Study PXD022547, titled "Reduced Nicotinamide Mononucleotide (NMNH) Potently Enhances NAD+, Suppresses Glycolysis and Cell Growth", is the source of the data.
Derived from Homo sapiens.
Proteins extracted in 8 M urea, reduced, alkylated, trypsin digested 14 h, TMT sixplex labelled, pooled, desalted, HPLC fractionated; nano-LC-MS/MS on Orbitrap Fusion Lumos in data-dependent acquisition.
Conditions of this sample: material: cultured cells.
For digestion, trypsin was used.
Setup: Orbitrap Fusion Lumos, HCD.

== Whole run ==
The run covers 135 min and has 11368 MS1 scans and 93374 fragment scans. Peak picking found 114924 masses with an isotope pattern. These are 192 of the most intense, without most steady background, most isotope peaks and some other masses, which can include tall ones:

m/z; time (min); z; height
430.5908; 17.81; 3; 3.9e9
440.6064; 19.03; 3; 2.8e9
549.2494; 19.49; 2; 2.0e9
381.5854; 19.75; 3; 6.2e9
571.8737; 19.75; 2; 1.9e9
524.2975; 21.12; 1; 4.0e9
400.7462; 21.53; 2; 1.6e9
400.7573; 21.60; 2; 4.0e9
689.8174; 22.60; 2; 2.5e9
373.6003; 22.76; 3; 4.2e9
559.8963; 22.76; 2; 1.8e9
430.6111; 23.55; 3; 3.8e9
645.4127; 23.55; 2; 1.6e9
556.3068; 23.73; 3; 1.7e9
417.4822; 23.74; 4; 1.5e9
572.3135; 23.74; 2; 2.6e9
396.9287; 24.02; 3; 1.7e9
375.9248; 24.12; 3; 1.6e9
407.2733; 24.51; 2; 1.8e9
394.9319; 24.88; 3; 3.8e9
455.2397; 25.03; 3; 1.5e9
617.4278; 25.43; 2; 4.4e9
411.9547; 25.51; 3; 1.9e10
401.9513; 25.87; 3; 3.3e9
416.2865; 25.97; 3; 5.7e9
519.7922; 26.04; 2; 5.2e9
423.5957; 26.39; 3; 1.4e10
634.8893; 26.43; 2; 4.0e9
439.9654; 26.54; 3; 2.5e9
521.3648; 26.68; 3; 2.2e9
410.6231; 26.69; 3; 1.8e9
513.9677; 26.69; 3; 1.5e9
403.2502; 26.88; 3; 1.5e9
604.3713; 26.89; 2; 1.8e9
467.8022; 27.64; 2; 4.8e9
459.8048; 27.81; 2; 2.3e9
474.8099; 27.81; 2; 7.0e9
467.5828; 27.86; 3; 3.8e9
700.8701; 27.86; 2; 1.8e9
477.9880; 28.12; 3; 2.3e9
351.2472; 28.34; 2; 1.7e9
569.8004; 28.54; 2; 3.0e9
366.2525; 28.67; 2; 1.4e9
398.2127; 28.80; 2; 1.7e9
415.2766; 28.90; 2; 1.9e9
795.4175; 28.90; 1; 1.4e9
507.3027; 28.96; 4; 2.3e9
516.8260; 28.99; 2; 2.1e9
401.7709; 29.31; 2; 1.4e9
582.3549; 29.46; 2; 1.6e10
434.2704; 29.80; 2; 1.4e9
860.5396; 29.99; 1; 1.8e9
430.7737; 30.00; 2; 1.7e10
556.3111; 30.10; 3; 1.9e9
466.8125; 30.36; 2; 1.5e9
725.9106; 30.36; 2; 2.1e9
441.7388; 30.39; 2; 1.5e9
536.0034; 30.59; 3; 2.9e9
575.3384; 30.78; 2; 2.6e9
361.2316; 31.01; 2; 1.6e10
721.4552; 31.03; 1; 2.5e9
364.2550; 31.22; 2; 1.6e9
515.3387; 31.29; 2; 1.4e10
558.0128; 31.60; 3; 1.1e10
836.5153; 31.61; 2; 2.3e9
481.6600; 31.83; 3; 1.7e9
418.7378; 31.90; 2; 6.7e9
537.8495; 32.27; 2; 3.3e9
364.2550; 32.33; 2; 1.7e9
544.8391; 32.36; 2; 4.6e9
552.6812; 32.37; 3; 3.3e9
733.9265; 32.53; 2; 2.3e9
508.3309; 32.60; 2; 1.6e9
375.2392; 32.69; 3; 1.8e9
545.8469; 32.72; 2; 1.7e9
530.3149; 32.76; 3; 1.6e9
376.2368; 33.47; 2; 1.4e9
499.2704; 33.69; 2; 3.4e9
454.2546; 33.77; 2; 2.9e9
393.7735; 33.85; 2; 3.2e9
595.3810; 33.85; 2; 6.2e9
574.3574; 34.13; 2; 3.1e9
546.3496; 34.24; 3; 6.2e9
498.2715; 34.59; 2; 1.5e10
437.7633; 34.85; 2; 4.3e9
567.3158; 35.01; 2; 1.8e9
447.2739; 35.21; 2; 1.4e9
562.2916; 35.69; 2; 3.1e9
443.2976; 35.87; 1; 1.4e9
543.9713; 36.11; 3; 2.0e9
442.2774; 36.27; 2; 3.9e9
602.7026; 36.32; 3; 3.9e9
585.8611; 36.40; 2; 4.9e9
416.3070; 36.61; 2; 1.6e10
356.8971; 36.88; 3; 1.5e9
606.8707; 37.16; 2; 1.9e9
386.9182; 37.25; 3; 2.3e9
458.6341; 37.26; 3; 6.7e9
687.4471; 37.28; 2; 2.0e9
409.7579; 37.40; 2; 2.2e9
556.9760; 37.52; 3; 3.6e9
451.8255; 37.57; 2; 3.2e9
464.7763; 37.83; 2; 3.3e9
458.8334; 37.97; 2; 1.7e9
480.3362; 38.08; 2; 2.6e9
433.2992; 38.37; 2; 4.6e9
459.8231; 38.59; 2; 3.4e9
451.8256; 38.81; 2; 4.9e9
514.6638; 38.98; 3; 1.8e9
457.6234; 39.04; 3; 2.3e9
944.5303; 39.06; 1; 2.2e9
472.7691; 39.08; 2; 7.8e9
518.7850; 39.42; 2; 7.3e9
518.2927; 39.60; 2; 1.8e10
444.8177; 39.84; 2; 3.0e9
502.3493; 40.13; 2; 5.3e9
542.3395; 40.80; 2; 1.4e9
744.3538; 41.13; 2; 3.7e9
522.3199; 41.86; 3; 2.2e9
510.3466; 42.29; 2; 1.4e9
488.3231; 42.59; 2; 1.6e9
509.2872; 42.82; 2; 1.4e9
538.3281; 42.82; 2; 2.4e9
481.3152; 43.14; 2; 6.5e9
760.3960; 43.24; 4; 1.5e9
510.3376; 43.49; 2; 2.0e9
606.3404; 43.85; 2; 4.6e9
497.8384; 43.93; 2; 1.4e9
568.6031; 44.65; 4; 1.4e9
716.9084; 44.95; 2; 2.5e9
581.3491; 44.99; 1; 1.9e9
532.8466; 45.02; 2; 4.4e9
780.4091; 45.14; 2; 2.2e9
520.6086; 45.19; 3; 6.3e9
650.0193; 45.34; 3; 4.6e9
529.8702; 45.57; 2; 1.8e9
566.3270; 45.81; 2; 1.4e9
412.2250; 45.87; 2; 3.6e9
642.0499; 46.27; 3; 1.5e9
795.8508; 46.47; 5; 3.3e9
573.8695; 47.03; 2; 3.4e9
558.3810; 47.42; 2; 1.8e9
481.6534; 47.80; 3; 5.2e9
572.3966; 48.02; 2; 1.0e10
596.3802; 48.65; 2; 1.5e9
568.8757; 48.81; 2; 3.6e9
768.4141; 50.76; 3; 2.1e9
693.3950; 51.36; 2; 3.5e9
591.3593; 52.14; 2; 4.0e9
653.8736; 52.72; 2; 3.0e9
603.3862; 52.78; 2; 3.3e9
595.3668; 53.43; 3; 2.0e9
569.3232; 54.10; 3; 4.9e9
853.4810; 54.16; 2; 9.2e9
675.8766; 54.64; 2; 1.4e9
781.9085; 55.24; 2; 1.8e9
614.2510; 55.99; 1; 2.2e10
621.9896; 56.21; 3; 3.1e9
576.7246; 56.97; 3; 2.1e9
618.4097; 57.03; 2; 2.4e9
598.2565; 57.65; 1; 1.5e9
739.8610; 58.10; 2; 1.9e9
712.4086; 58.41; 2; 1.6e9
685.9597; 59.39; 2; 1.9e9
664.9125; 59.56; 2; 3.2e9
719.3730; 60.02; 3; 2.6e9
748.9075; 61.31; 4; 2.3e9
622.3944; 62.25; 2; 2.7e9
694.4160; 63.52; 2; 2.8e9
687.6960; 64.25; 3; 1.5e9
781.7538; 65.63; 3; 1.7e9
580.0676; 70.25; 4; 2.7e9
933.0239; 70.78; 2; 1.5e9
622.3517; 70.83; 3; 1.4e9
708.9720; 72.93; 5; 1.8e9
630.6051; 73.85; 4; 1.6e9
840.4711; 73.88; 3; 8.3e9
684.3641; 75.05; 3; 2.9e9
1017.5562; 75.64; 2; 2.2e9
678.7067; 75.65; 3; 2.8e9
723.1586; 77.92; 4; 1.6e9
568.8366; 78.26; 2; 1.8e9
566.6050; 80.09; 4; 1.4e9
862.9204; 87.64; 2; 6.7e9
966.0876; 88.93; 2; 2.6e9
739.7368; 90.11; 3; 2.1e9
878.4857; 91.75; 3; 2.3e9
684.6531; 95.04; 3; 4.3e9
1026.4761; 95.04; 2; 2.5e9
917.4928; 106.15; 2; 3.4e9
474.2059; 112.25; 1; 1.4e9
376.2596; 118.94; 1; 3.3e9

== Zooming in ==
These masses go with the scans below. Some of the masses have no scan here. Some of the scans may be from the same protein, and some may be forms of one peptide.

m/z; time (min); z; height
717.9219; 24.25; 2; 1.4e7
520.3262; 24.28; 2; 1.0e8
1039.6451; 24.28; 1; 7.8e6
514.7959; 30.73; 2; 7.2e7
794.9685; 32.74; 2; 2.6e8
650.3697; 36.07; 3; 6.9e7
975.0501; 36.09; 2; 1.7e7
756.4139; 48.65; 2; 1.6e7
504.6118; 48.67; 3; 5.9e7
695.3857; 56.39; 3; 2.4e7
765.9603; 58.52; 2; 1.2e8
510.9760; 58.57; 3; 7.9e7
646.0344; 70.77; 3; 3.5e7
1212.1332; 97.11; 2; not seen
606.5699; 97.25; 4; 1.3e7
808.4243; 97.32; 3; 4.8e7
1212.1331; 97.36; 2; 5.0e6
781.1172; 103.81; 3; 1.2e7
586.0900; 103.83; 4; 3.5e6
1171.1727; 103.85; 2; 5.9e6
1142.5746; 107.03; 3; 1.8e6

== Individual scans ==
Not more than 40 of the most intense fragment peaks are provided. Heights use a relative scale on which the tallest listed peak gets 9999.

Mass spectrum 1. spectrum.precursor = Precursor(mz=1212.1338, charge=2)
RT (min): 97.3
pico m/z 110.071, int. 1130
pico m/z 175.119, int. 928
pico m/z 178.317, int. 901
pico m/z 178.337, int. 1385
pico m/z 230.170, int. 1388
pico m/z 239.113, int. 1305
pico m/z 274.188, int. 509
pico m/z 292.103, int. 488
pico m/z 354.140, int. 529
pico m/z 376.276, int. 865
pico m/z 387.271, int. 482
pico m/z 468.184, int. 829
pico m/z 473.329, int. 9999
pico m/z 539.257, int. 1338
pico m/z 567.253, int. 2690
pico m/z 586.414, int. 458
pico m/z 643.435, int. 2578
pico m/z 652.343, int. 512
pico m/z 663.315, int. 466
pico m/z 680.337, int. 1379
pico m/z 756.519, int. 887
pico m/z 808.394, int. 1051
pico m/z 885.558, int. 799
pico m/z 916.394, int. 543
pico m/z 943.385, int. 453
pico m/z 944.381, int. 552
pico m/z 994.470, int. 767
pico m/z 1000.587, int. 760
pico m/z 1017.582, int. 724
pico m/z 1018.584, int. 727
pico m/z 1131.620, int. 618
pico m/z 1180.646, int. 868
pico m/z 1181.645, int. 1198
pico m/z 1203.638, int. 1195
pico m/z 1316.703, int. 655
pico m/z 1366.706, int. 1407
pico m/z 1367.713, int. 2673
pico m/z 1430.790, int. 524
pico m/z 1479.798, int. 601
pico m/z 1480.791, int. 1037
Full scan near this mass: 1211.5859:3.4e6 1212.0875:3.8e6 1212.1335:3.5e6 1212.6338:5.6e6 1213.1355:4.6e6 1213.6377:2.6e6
Match: HTDNVIQWLNAMDEIGLPK(tmt) - secure
Protein: Ras GTPase-activating-like protein IQGAP1 (IQGAP1, P46940)
Fragment ions:
110.071,Imm-H
230.170,tag ion
239.113,b_2
354.140,b_3
376.276,y_1
468.184,b_4
473.329,y_2
539.257,a_5
567.253,b_5
586.414,y_3
643.435,y_4
652.343,a_6
663.315,b_6-NH3
680.337,b_6
756.519,y_5
808.394,b_7
885.558,y_6
994.470,b_8
1000.587,y_7
1131.620,y_8
1316.703,y_10

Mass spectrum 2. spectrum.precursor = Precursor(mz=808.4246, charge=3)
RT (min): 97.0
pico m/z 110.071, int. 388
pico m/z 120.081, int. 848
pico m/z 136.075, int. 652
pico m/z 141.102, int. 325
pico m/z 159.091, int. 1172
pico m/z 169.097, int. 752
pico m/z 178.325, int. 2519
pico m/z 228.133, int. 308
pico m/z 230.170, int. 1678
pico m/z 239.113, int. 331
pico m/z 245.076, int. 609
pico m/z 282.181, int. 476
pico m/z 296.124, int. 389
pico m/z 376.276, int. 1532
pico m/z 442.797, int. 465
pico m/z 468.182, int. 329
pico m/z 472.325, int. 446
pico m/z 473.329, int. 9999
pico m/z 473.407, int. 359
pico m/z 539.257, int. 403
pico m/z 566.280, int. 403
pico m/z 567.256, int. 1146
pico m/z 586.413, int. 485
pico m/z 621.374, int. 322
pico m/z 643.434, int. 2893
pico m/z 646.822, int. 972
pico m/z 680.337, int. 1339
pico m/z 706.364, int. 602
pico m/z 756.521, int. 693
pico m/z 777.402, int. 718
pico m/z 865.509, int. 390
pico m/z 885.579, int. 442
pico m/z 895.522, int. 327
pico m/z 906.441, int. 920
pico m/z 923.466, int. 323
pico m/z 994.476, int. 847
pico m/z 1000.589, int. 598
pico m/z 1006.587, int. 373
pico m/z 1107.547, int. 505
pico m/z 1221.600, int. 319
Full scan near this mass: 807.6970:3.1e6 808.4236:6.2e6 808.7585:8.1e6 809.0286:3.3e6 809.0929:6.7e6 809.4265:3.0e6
The same neutral mass as scan 1, in a different charge state and at about the same time. Recurring here: that scan's b_6, b_8, y_1, y_2, y_3, y_4, y_5 and y_7.
Match: HTDNVIQWLNAMDEIGLPK(tmt) - secure
Protein: Ras GTPase-activating-like protein IQGAP1 (IQGAP1, P46940)
Fragment ions:
110.071,Imm-H
159.091,Imm-W
228.133,internal LN
230.170,tag ion
239.113,b_2
245.076,internal DE
376.276,y_1
468.182,b_4
473.329,y_2
539.257,a_5
567.256,b_5
586.413,y_3
643.434,y_4
646.822,b_11(2+)
680.337,b_6
756.521,y_5
994.476,b_8
1000.589,y_7
1221.600,b_10

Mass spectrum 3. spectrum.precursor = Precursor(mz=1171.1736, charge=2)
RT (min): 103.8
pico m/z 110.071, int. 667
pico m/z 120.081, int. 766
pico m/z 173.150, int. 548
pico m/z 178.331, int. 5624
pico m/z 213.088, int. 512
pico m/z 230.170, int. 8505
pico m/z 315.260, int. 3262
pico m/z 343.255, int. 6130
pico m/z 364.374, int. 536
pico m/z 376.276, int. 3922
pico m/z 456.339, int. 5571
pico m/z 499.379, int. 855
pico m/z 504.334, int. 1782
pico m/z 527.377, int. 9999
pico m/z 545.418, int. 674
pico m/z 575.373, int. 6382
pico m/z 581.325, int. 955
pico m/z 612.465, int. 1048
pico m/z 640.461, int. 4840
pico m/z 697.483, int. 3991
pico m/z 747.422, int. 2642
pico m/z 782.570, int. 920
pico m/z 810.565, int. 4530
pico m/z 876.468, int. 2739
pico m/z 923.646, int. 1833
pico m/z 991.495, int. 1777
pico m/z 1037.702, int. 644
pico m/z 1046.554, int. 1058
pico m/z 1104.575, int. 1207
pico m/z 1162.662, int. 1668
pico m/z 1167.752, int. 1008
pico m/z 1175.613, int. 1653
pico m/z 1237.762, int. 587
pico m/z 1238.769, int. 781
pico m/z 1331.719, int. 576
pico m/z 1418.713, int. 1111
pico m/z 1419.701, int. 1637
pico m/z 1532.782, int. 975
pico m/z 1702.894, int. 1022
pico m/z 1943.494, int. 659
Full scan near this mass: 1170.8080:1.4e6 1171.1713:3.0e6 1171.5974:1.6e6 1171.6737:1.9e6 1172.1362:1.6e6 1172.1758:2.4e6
Match: (tmt)-ILAIGLINEALDEGDAQK(tmt) - secure
Protein: Ras GTPase-activating-like protein IQGAP1 (IQGAP1, P46940)
Fragment ions:
230.170,tag ion
315.260,a_1
343.255,b_1
376.276,y_1
456.339,b_2
499.379,a_3
504.334,y_2
527.377,b_3
575.373,y_3
612.465,a_4
640.461,b_4
697.483,b_5
747.422,y_5
782.570,a_6
810.565,b_6
876.468,y_6
923.646,b_7
991.495,y_7
1037.702,b_8
1104.575,y_8
1162.662,precursor-NH3(2+)
1175.613,y_9
1237.762,b_10
1238.769,b_10 13C
1418.713,y_11

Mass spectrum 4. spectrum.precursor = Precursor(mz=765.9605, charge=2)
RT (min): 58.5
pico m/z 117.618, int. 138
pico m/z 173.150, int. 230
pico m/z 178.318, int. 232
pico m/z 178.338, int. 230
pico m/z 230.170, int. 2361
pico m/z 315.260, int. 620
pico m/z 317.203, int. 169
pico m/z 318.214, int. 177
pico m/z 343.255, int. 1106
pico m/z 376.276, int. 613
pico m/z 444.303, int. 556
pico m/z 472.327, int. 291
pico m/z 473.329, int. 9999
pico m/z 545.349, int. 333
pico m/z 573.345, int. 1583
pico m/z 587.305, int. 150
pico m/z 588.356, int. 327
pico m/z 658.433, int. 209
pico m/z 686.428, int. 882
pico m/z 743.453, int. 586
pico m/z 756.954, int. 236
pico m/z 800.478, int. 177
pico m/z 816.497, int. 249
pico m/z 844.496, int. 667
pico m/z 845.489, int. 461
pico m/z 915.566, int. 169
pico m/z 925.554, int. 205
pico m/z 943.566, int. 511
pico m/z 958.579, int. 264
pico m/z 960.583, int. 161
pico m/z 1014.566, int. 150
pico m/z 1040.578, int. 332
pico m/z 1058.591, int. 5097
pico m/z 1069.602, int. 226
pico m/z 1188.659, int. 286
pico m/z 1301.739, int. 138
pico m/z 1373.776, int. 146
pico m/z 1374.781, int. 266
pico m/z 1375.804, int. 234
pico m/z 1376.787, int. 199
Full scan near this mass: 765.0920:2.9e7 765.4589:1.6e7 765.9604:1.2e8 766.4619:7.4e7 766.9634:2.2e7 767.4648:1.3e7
Match: (tmt)-LTELGTVDPK(tmt) - secure
Protein: Ras GTPase-activating-like protein IQGAP1 (IQGAP1, P46940)
Fragment ions:
230.170,tag ion
315.260,a_1
343.255,b_1
376.276,y_1
444.303,b_2
473.329,y_2
545.349,a_3
573.345,b_3
588.356,y_3
658.433,a_4
686.428,b_4
743.453,b_5
756.954,precursor-H2O(2+)
844.496,b_6
845.489,y_6
915.566,a_7
925.554,b_7-H2O
943.566,b_7
958.579,y_7
1040.578,b_8-H2O
1058.591,b_8
1069.602,y_8-H2O
1188.659,y_9

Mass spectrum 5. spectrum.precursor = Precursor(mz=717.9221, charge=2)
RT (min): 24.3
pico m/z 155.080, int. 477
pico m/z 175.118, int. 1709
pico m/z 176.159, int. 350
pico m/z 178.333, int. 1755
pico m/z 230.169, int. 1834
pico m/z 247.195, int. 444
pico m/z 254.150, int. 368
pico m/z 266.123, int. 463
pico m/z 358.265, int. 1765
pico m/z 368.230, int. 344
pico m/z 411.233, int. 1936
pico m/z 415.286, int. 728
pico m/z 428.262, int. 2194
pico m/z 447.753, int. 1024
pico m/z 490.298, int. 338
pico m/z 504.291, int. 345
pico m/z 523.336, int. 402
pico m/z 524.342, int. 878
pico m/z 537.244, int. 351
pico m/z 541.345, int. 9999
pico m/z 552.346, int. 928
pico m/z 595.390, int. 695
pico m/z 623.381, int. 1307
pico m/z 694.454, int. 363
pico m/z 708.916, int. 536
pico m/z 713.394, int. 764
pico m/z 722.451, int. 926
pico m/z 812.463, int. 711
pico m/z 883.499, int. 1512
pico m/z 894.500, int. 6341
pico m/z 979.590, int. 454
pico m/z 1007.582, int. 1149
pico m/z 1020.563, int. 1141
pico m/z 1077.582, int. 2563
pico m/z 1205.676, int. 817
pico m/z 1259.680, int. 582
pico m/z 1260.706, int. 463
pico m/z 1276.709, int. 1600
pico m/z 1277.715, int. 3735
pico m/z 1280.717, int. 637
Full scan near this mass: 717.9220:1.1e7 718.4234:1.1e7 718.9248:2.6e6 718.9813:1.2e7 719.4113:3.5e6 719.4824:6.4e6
Match: (tmt)-KGHAVGDIPGVR - favoured / K(tmt)GHAVGDIPGVR - outside chance
The site of the modification is ambiguous.
Protein: Small ribosomal subunit protein uS12 (RPS23, P62266)
Fragment ions (best match):
155.080,internal PG
175.118,y_1
230.169,tag ion
254.150,internal PGV
266.123,internal GHA
358.265,b_1
411.233,y_4-NH3
415.286,b_2
428.262,y_4
447.753,b_7(2+)
504.291,b_8(2+)
541.345,y_5
552.346,b_3
595.390,a_4
623.381,b_4
694.454,a_5
708.916,precursor-H2O(2+)
713.394,y_7
722.451,b_5
812.463,y_8
883.499,y_9
894.500,b_7
979.590,a_8
1007.582,b_8
1020.563,y_10
1077.582,y_11

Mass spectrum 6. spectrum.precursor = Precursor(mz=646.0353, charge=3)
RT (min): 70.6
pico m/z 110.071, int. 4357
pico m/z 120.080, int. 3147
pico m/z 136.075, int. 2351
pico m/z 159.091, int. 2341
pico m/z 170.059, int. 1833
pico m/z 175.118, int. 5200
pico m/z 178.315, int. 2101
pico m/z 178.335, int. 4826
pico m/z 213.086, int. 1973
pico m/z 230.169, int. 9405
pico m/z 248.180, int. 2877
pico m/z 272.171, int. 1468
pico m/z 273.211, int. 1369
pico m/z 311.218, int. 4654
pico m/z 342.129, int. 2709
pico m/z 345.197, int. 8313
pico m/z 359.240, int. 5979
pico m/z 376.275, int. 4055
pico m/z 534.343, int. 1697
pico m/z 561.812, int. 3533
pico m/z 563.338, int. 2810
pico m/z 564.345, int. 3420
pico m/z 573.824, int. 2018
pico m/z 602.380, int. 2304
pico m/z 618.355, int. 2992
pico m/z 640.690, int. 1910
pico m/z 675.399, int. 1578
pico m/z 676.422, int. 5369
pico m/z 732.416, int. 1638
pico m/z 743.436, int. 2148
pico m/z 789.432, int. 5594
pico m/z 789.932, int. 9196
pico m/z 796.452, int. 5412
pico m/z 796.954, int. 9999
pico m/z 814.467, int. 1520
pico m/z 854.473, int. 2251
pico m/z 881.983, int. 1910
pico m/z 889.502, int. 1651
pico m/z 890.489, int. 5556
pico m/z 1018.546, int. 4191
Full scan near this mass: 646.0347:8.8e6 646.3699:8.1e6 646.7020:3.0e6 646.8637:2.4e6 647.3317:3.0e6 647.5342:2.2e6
Match: (tmt)-N(deam)K(tmt)YQELINDIAR - uncertain
Protein: Ras GTPase-activating-like protein IQGAP1 (IQGAP1, P46940), if the peptide is right
Fragment ions:
136.075,Imm-Y
175.118,y_1
230.169,tag ion
345.197,b_1
359.240,y_3
561.812,b_5(2+)
618.355,b_6(2+)
789.432,b_9(2+)
789.932,b_9(2+) 13C
796.452,y_11(2+)
796.954,y_11(2+) 13C

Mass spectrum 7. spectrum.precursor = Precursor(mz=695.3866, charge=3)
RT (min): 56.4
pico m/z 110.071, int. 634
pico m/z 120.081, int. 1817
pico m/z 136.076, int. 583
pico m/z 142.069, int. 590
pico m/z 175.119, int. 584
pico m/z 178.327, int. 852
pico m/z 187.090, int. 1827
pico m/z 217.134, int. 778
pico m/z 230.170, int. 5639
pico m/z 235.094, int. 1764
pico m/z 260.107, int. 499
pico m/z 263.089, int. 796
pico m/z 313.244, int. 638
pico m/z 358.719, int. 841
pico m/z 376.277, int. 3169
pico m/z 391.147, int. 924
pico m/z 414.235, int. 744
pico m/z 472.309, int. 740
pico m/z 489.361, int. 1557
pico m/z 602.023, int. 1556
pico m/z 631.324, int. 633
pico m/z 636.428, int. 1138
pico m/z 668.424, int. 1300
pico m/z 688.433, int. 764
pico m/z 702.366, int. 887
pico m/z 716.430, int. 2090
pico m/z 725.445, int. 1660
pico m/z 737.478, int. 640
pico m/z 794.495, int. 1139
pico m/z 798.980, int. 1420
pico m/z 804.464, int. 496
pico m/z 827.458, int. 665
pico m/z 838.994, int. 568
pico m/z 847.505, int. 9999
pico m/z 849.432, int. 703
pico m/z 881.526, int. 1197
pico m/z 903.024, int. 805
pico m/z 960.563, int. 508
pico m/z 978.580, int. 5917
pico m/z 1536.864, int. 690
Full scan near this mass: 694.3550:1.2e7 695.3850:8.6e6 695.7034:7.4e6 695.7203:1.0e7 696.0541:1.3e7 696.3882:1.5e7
Match: MMQPFNK(tmt)PSGTFIK(tmt) - secure
Protein: DBIRD complex subunit ZNF326 (ZNF326, Q5BKZ1)
Fragment ions:
120.081,Imm-F
230.170,tag ion
235.094,a_2
260.107,internal MQ
263.089,b_2
376.277,y_1
391.147,b_3
472.309,internal NK(tmt)
489.361,y_2
636.428,y_3
668.424,y_8(2+)
716.430,internal PFNK(tmt)
725.445,y_9(2+)
737.478,y_4
794.495,y_5
798.980,y_10(2+)
838.994,y_11-NH3(2+)
847.505,y_11(2+)
881.526,y_6
903.024,y_12-NH3(2+)
960.563,y_7-H2O
978.580,y_7

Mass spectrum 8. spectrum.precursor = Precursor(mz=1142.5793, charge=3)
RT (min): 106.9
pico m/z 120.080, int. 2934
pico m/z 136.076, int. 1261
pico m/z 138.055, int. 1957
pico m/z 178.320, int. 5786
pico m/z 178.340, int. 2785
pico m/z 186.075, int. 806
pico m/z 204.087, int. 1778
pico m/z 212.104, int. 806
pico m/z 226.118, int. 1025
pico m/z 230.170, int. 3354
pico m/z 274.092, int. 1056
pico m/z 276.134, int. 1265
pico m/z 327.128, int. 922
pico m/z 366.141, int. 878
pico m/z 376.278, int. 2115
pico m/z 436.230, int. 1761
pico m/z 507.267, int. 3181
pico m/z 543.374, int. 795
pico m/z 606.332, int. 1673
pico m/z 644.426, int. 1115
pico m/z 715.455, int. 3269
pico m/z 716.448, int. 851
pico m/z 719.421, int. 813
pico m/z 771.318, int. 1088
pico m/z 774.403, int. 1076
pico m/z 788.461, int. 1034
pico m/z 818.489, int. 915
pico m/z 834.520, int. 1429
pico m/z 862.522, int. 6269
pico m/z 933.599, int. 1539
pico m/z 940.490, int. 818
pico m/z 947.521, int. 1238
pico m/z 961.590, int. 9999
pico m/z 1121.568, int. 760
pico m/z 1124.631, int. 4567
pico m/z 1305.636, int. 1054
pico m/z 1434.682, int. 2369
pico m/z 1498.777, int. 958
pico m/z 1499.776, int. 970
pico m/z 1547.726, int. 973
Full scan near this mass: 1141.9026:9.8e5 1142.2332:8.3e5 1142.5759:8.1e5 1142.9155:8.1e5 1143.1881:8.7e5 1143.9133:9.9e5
Match: (tmt)-K(lac)ITAFVPNDGC(cam)LNFIEENDEVLVAGFGR - favoured
Protein: Small ribosomal subunit protein uS12 (RPS23, P62266), if the peptide is right
Fragment ions:
120.080,Imm-F
212.104,internal PN
230.170,tag ion
276.134,internal AGF
327.128,internal PND
436.230,y_4
507.267,y_5
543.374,b_2
606.332,y_6
644.426,b_3
715.455,b_4
719.421,y_7
818.489,y_8
862.522,b_5
933.599,a_6
947.521,y_9
961.590,b_6
1305.636,y_12
1434.682,y_13

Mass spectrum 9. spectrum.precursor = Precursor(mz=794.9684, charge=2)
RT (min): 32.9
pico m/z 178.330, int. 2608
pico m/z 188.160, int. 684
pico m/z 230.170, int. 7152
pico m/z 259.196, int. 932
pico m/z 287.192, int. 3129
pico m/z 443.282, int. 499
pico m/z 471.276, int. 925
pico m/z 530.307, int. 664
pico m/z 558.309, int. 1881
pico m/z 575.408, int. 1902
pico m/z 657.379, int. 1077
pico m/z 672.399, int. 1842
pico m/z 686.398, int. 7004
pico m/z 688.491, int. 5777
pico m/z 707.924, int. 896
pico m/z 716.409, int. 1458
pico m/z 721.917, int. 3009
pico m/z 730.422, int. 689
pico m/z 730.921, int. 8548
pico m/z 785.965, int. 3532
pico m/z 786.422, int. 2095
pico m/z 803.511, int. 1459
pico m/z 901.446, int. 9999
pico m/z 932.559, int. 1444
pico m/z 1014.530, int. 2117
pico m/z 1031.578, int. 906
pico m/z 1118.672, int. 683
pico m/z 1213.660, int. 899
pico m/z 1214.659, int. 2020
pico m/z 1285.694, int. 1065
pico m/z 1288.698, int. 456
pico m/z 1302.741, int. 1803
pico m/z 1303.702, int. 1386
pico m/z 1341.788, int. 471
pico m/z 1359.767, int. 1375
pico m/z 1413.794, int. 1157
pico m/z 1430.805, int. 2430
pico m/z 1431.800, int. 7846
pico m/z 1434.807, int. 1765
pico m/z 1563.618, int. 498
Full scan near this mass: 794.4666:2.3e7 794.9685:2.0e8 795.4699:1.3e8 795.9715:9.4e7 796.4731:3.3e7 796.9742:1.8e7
Match: not identified

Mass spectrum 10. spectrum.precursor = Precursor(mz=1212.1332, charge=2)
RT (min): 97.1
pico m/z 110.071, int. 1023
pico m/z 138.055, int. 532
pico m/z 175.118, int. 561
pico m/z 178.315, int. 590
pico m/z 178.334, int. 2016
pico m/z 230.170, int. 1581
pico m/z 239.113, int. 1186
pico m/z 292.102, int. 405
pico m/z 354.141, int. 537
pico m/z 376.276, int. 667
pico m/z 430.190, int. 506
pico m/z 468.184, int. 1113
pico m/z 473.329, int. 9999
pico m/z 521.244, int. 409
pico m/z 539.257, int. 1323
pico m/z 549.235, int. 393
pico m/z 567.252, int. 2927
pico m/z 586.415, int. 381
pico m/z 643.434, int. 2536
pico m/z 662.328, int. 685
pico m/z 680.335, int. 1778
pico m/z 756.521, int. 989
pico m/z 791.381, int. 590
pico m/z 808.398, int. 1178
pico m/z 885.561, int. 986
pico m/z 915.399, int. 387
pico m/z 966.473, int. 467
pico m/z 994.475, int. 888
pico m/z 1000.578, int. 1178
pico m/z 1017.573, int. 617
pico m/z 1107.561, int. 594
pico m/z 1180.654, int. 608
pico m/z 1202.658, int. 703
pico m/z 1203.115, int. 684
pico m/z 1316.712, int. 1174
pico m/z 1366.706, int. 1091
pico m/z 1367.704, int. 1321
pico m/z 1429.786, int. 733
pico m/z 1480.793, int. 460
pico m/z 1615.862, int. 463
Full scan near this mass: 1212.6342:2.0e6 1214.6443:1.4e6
Same neutral mass as scan 2, in a different charge state and at about the same time. The peaks in common include scan 2's b_6, b_8, y_1, y_2, y_3, y_4, y_5 and y_7.
Match: HTDNVIQWLNAMDEIGLPK(tmt) - secure
Protein: Ras GTPase-activating-like protein IQGAP1 (IQGAP1, P46940)
Fragment ions:
110.071,Imm-H
230.170,tag ion
239.113,b_2
354.141,b_3
376.276,y_1
430.190,internal TDNV
468.184,b_4
473.329,y_2
539.257,a_5
549.235,b_5-H2O
567.252,b_5
586.415,y_3
643.434,y_4
662.328,b_6-H2O
680.335,b_6
756.521,y_5
808.398,b_7
885.561,y_6
994.475,b_8
1000.578,y_7
1107.561,b_9
1202.658,y_9
1203.115,precursor-H2O(2+)
1316.712,y_10
1429.786,y_11
1615.862,y_12

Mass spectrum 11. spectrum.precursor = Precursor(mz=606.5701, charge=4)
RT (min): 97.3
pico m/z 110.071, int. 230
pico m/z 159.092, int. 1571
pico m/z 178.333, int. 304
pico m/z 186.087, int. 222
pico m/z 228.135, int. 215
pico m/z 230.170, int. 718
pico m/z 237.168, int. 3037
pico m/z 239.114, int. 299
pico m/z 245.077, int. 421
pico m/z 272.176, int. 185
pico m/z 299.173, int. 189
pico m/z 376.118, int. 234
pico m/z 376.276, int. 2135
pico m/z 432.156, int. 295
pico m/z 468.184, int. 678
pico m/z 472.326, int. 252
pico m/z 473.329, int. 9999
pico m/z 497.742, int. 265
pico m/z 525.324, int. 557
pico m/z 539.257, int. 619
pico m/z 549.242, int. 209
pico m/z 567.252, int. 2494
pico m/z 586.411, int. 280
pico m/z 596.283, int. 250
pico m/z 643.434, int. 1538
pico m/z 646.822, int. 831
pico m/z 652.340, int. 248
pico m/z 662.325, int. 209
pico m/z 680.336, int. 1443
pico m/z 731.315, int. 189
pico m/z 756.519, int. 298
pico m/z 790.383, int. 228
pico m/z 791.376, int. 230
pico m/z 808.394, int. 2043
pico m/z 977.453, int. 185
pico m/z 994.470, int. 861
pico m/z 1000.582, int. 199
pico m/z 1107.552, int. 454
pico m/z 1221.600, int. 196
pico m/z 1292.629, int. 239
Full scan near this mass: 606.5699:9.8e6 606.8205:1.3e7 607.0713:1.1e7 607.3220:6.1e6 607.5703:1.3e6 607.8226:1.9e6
The same neutral mass as scan 10, in a different charge state and at about the same time. Recurring here: scan 10's b_8, b_9, y_1, y_2, y_3, y_4, y_5 and y_7.
Match: HTDNVIQWLNAMDEIGLPK(tmt) - secure
Protein: Ras GTPase-activating-like protein IQGAP1 (IQGAP1, P46940)
Fragment ions:
110.071,Imm-H
159.092,Imm-W
186.087,internal NA
228.135,internal LN
230.170,tag ion
237.168,y_2(2+)
239.114,b_2
245.077,internal DE
299.173,internal LNA
376.118,internal MDE
376.276,y_1
432.156,internal NAMD
468.184,b_4
473.329,y_2
497.742,b_8(2+)
539.257,a_5
549.242,b_5-H2O
567.252,b_5
586.411,y_3
643.434,y_4
646.822,b_11(2+)
652.340,a_6
662.325,b_6-H2O
680.336,b_6
756.519,y_5
790.383,b_7-H2O
808.394,b_7
977.453,b_8-NH3
994.470,b_8
1000.582,y_7
1107.552,b_9
1221.600,b_10
1292.629,b_11

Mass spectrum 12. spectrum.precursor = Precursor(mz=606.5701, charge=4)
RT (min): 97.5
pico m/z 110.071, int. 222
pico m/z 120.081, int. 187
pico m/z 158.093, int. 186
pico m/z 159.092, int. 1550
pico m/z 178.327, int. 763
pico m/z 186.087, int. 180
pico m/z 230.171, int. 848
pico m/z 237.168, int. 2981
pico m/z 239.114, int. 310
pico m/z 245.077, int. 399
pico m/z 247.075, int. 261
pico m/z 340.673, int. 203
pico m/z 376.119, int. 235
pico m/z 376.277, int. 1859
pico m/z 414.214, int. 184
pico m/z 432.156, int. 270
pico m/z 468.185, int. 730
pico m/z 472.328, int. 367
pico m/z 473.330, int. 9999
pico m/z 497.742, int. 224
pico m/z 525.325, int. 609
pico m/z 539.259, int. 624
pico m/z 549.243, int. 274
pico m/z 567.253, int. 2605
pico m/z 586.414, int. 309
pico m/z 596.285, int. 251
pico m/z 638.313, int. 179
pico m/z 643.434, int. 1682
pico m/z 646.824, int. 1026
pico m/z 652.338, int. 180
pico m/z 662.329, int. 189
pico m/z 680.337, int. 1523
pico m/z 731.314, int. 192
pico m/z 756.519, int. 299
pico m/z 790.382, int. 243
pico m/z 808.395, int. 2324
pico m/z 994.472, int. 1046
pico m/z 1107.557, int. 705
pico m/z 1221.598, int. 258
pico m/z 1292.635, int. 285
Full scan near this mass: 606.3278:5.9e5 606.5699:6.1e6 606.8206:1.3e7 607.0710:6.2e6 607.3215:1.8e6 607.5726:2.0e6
The same precursor as scan 11 and at about the same time. The peaks in common include that scan's b_11, b_11(2+), y_1, y_2, y_2(2+), y_3, y_4 and y_5.
Match: HTDNVIQWLNAMDEIGLPK(tmt) - secure
Protein: Ras GTPase-activating-like protein IQGAP1 (IQGAP1, P46940)
Fragment ions:
110.071,Imm-H
158.093,internal NA-CO
159.092,Imm-W
186.087,internal NA
230.171,tag ion
237.168,y_2(2+)
239.114,b_2
245.077,internal DE
247.075,internal MD
340.673,b_6(2+)
376.119,internal MDE
376.277,y_1
414.214,internal WLN
432.156,internal NAMD
468.185,b_4
473.330,y_2
497.742,b_8(2+)
539.259,a_5
549.243,b_5-H2O
567.253,b_5
586.414,y_3
638.313,b_11-NH3(2+)
643.434,y_4
646.824,b_11(2+)
652.338,a_6
662.329,b_6-H2O
680.337,b_6
756.519,y_5
790.382,b_7-H2O
808.395,b_7
994.472,b_8
1107.557,b_9
1221.598,b_10
1292.635,b_11

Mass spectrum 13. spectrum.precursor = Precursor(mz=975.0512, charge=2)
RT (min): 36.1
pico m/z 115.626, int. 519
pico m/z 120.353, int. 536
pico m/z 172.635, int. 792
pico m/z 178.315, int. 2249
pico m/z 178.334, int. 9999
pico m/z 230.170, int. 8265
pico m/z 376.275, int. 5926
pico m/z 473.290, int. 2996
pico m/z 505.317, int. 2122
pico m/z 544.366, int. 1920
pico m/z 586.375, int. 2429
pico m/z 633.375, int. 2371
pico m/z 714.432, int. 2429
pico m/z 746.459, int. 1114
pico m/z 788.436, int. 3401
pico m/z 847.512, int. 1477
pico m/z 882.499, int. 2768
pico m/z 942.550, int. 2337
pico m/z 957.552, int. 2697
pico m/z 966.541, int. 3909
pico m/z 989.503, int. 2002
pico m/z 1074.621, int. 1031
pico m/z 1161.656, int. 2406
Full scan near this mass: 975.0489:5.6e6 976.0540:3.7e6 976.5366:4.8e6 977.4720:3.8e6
Match: SVK(tmt)EDSNLTLQEK(tmt) - secure
Protein: Ras GTPase-activating-like protein IQGAP1 (IQGAP1, P46940)
Fragment ions:
230.170,tag ion
376.275,y_1
505.317,y_2
544.366,b_3
586.375,internal VK(tmt)E
633.375,y_3
746.459,y_4
788.436,b_5
847.512,y_5
966.541,precursor-NH3(2+)
989.503,b_7
1074.621,y_7
1161.656,y_8

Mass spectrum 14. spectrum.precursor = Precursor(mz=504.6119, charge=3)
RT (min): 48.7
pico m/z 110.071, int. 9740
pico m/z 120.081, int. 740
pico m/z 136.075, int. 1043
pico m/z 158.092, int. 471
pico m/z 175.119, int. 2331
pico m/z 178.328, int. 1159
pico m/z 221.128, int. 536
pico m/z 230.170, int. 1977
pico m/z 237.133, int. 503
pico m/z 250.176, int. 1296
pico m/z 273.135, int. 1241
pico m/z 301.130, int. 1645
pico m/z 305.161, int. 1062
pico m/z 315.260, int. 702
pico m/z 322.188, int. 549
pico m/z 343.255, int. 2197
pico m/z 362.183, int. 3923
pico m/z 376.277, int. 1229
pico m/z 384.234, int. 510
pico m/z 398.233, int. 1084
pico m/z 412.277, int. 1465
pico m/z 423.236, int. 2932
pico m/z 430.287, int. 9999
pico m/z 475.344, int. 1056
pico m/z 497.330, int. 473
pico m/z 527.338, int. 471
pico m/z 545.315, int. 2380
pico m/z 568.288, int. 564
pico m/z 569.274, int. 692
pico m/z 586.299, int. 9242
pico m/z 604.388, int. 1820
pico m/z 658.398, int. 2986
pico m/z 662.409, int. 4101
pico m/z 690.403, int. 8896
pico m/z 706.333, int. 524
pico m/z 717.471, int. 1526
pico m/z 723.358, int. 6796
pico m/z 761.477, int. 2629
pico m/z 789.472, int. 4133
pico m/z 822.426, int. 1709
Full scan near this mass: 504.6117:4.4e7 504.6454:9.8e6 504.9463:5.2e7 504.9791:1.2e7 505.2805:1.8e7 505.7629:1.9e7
Match: (tmt)-LSPYVHYTFR - secure
Protein: Neural cell adhesion molecule L1 (L1CAM, P32004)
Fragment ions:
110.071,Imm-H
120.081,Imm-F
136.075,Imm-Y
158.092,y_1-NH3
175.119,y_1
230.170,tag ion
237.133,internal VH
273.135,internal HY-CO
301.130,internal HY
305.161,y_2-NH3
315.260,a_1
322.188,y_2
343.255,b_1
362.183,y_5(2+)
412.277,b_2-H2O
423.236,y_3
430.287,b_2
527.338,b_3
568.288,y_4-H2O
569.274,y_4-NH3
586.299,y_4
662.409,a_4
690.403,b_4
706.333,y_5-NH3
723.358,y_5
761.477,a_5
789.472,b_5
822.426,y_6

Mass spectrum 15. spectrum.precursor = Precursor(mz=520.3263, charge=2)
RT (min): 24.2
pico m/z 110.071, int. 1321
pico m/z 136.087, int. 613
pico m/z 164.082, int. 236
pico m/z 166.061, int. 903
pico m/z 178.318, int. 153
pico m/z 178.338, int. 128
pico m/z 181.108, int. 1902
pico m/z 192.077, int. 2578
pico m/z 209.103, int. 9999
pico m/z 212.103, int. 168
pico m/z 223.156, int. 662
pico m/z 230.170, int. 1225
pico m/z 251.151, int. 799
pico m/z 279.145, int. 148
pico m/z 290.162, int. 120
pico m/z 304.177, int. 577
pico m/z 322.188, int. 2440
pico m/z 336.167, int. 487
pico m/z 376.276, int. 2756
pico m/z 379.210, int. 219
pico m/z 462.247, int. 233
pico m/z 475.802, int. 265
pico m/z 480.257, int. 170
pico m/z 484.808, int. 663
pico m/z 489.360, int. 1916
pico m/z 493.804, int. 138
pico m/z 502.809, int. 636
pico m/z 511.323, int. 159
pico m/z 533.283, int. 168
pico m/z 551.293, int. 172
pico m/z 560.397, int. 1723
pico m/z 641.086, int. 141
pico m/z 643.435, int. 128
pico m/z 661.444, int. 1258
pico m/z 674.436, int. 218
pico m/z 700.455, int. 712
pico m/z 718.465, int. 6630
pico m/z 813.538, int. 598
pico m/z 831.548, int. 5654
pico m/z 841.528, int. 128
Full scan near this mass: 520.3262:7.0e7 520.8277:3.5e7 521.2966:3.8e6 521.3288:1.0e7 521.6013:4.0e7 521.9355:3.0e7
Match: AHLGTALK(tmt) - secure
Protein: Small ribosomal subunit protein uS12 (RPS23, P62266)
Fragment ions:
110.071,Imm-H
181.108,a_2
209.103,b_2
223.156,internal HL-CO
230.170,tag ion
251.151,internal HL
304.177,b_3-H2O
322.188,b_3
376.276,y_1
379.210,b_4
462.247,b_5-H2O
475.802,y_7-H2O(2+)
480.257,b_5
484.808,y_7(2+)
489.360,y_2
511.323,precursor-H2O(2+)
533.283,b_6-H2O
551.293,b_6
560.397,y_3
643.435,y_4-H2O
661.444,y_4
700.455,y_5-H2O
718.465,y_5
813.538,y_6-H2O
831.548,y_6

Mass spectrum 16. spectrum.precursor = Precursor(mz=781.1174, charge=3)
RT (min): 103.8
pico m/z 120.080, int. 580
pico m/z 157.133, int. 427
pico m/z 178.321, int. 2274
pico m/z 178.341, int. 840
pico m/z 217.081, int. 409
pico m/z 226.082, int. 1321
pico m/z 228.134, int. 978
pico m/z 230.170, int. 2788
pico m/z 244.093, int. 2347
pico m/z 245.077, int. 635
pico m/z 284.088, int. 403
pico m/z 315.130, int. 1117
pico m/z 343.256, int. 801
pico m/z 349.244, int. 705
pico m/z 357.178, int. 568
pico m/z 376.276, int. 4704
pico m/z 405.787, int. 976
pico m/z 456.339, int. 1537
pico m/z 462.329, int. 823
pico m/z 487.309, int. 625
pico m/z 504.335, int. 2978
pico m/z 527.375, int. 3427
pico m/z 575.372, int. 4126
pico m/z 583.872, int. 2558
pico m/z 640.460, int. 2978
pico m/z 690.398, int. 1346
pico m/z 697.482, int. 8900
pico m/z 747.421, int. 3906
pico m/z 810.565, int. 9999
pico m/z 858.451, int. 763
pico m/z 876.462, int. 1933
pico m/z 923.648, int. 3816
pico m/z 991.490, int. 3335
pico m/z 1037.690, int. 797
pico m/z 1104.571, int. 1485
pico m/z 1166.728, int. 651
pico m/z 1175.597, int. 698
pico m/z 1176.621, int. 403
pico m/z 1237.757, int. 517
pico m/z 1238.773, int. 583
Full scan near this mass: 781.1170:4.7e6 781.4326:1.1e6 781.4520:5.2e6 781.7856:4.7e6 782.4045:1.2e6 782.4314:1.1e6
Same neutral mass as scan 3, in a different charge state and at about the same time. Shared peaks include that scan's b_8, y_1, y_2, y_3, y_5, y_6, y_7 and y_8.
Match: (tmt)-ILAIGLINEALDEGDAQK(tmt) - secure
Protein: Ras GTPase-activating-like protein IQGAP1 (IQGAP1, P46940)
Fragment ions:
217.081,internal DE-CO
226.082,internal NE-H2O
228.134,internal IN
230.170,tag ion
244.093,internal NE
245.077,internal DE
315.130,internal NEA
343.256,b_1
357.178,internal INE
376.276,y_1
456.339,b_2
487.309,y_2-NH3
504.335,y_2
527.375,b_3
575.372,y_3
640.460,b_4
690.398,y_4
697.482,b_5
747.421,y_5
810.565,b_6
858.451,y_6-H2O
876.462,y_6
923.648,b_7
991.490,y_7
1037.690,b_8
1104.571,y_8
1166.728,b_9

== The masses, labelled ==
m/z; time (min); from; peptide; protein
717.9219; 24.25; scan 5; (tmt)-KGHAVGDIPGVR (site uncertain); RPS23
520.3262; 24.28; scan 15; AHLGTALK(tmt); RPS23
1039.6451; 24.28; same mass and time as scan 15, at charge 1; AHLGTALK(tmt); RPS23
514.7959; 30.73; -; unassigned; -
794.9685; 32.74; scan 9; unassigned; -
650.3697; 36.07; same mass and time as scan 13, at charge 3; SVK(tmt)EDSNLTLQEK(tmt); IQGAP1
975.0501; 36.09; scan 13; SVK(tmt)EDSNLTLQEK(tmt); IQGAP1
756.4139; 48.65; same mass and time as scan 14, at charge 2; (tmt)-LSPYVHYTFR; L1CAM
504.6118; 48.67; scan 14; (tmt)-LSPYVHYTFR; L1CAM
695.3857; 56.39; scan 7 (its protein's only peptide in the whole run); MMQPFNK(tmt)PSGTFIK(tmt); ZNF326 (rests on one peptide)
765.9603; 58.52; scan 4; (tmt)-LTELGTVDPK(tmt); IQGAP1
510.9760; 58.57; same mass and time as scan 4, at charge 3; (tmt)-LTELGTVDPK(tmt); IQGAP1
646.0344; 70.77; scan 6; (tmt)-N(deam)K(tmt)YQELINDIAR (uncertain); IQGAP1, if the peptide is right
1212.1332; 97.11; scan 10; HTDNVIQWLNAMDEIGLPK(tmt); IQGAP1
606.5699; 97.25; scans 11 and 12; HTDNVIQWLNAMDEIGLPK(tmt); IQGAP1
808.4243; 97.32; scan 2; HTDNVIQWLNAMDEIGLPK(tmt); IQGAP1
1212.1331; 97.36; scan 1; HTDNVIQWLNAMDEIGLPK(tmt); IQGAP1
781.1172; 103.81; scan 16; (tmt)-ILAIGLINEALDEGDAQK(tmt); IQGAP1
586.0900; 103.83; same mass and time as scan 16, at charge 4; (tmt)-ILAIGLINEALDEGDAQK(tmt); IQGAP1
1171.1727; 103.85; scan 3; (tmt)-ILAIGLINEALDEGDAQK(tmt); IQGAP1
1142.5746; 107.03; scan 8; (tmt)-K(lac)ITAFVPNDGC(cam)LNFIEENDEVLVAGFGR (uncertain); RPS23, if the peptide is right

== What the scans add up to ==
- Scans 1, 2, 3, 4, 10, 11, 12, 13 and 16: 4 peptides of Ras GTPase-activating-like protein IQGAP1 (IQGAP1, P46940). These scans cover residues 112-130, 539-556, 1443-1455 and 1466-1475 of its 1657 residues. Scan 6 may belong here too.
- Scans 5 and 15: 2 peptides of Small ribosomal subunit protein uS12 (RPS23, P62266). These scans cover residues 30-37 and 108-119 of its 143 residues. Scan 8 may belong here too.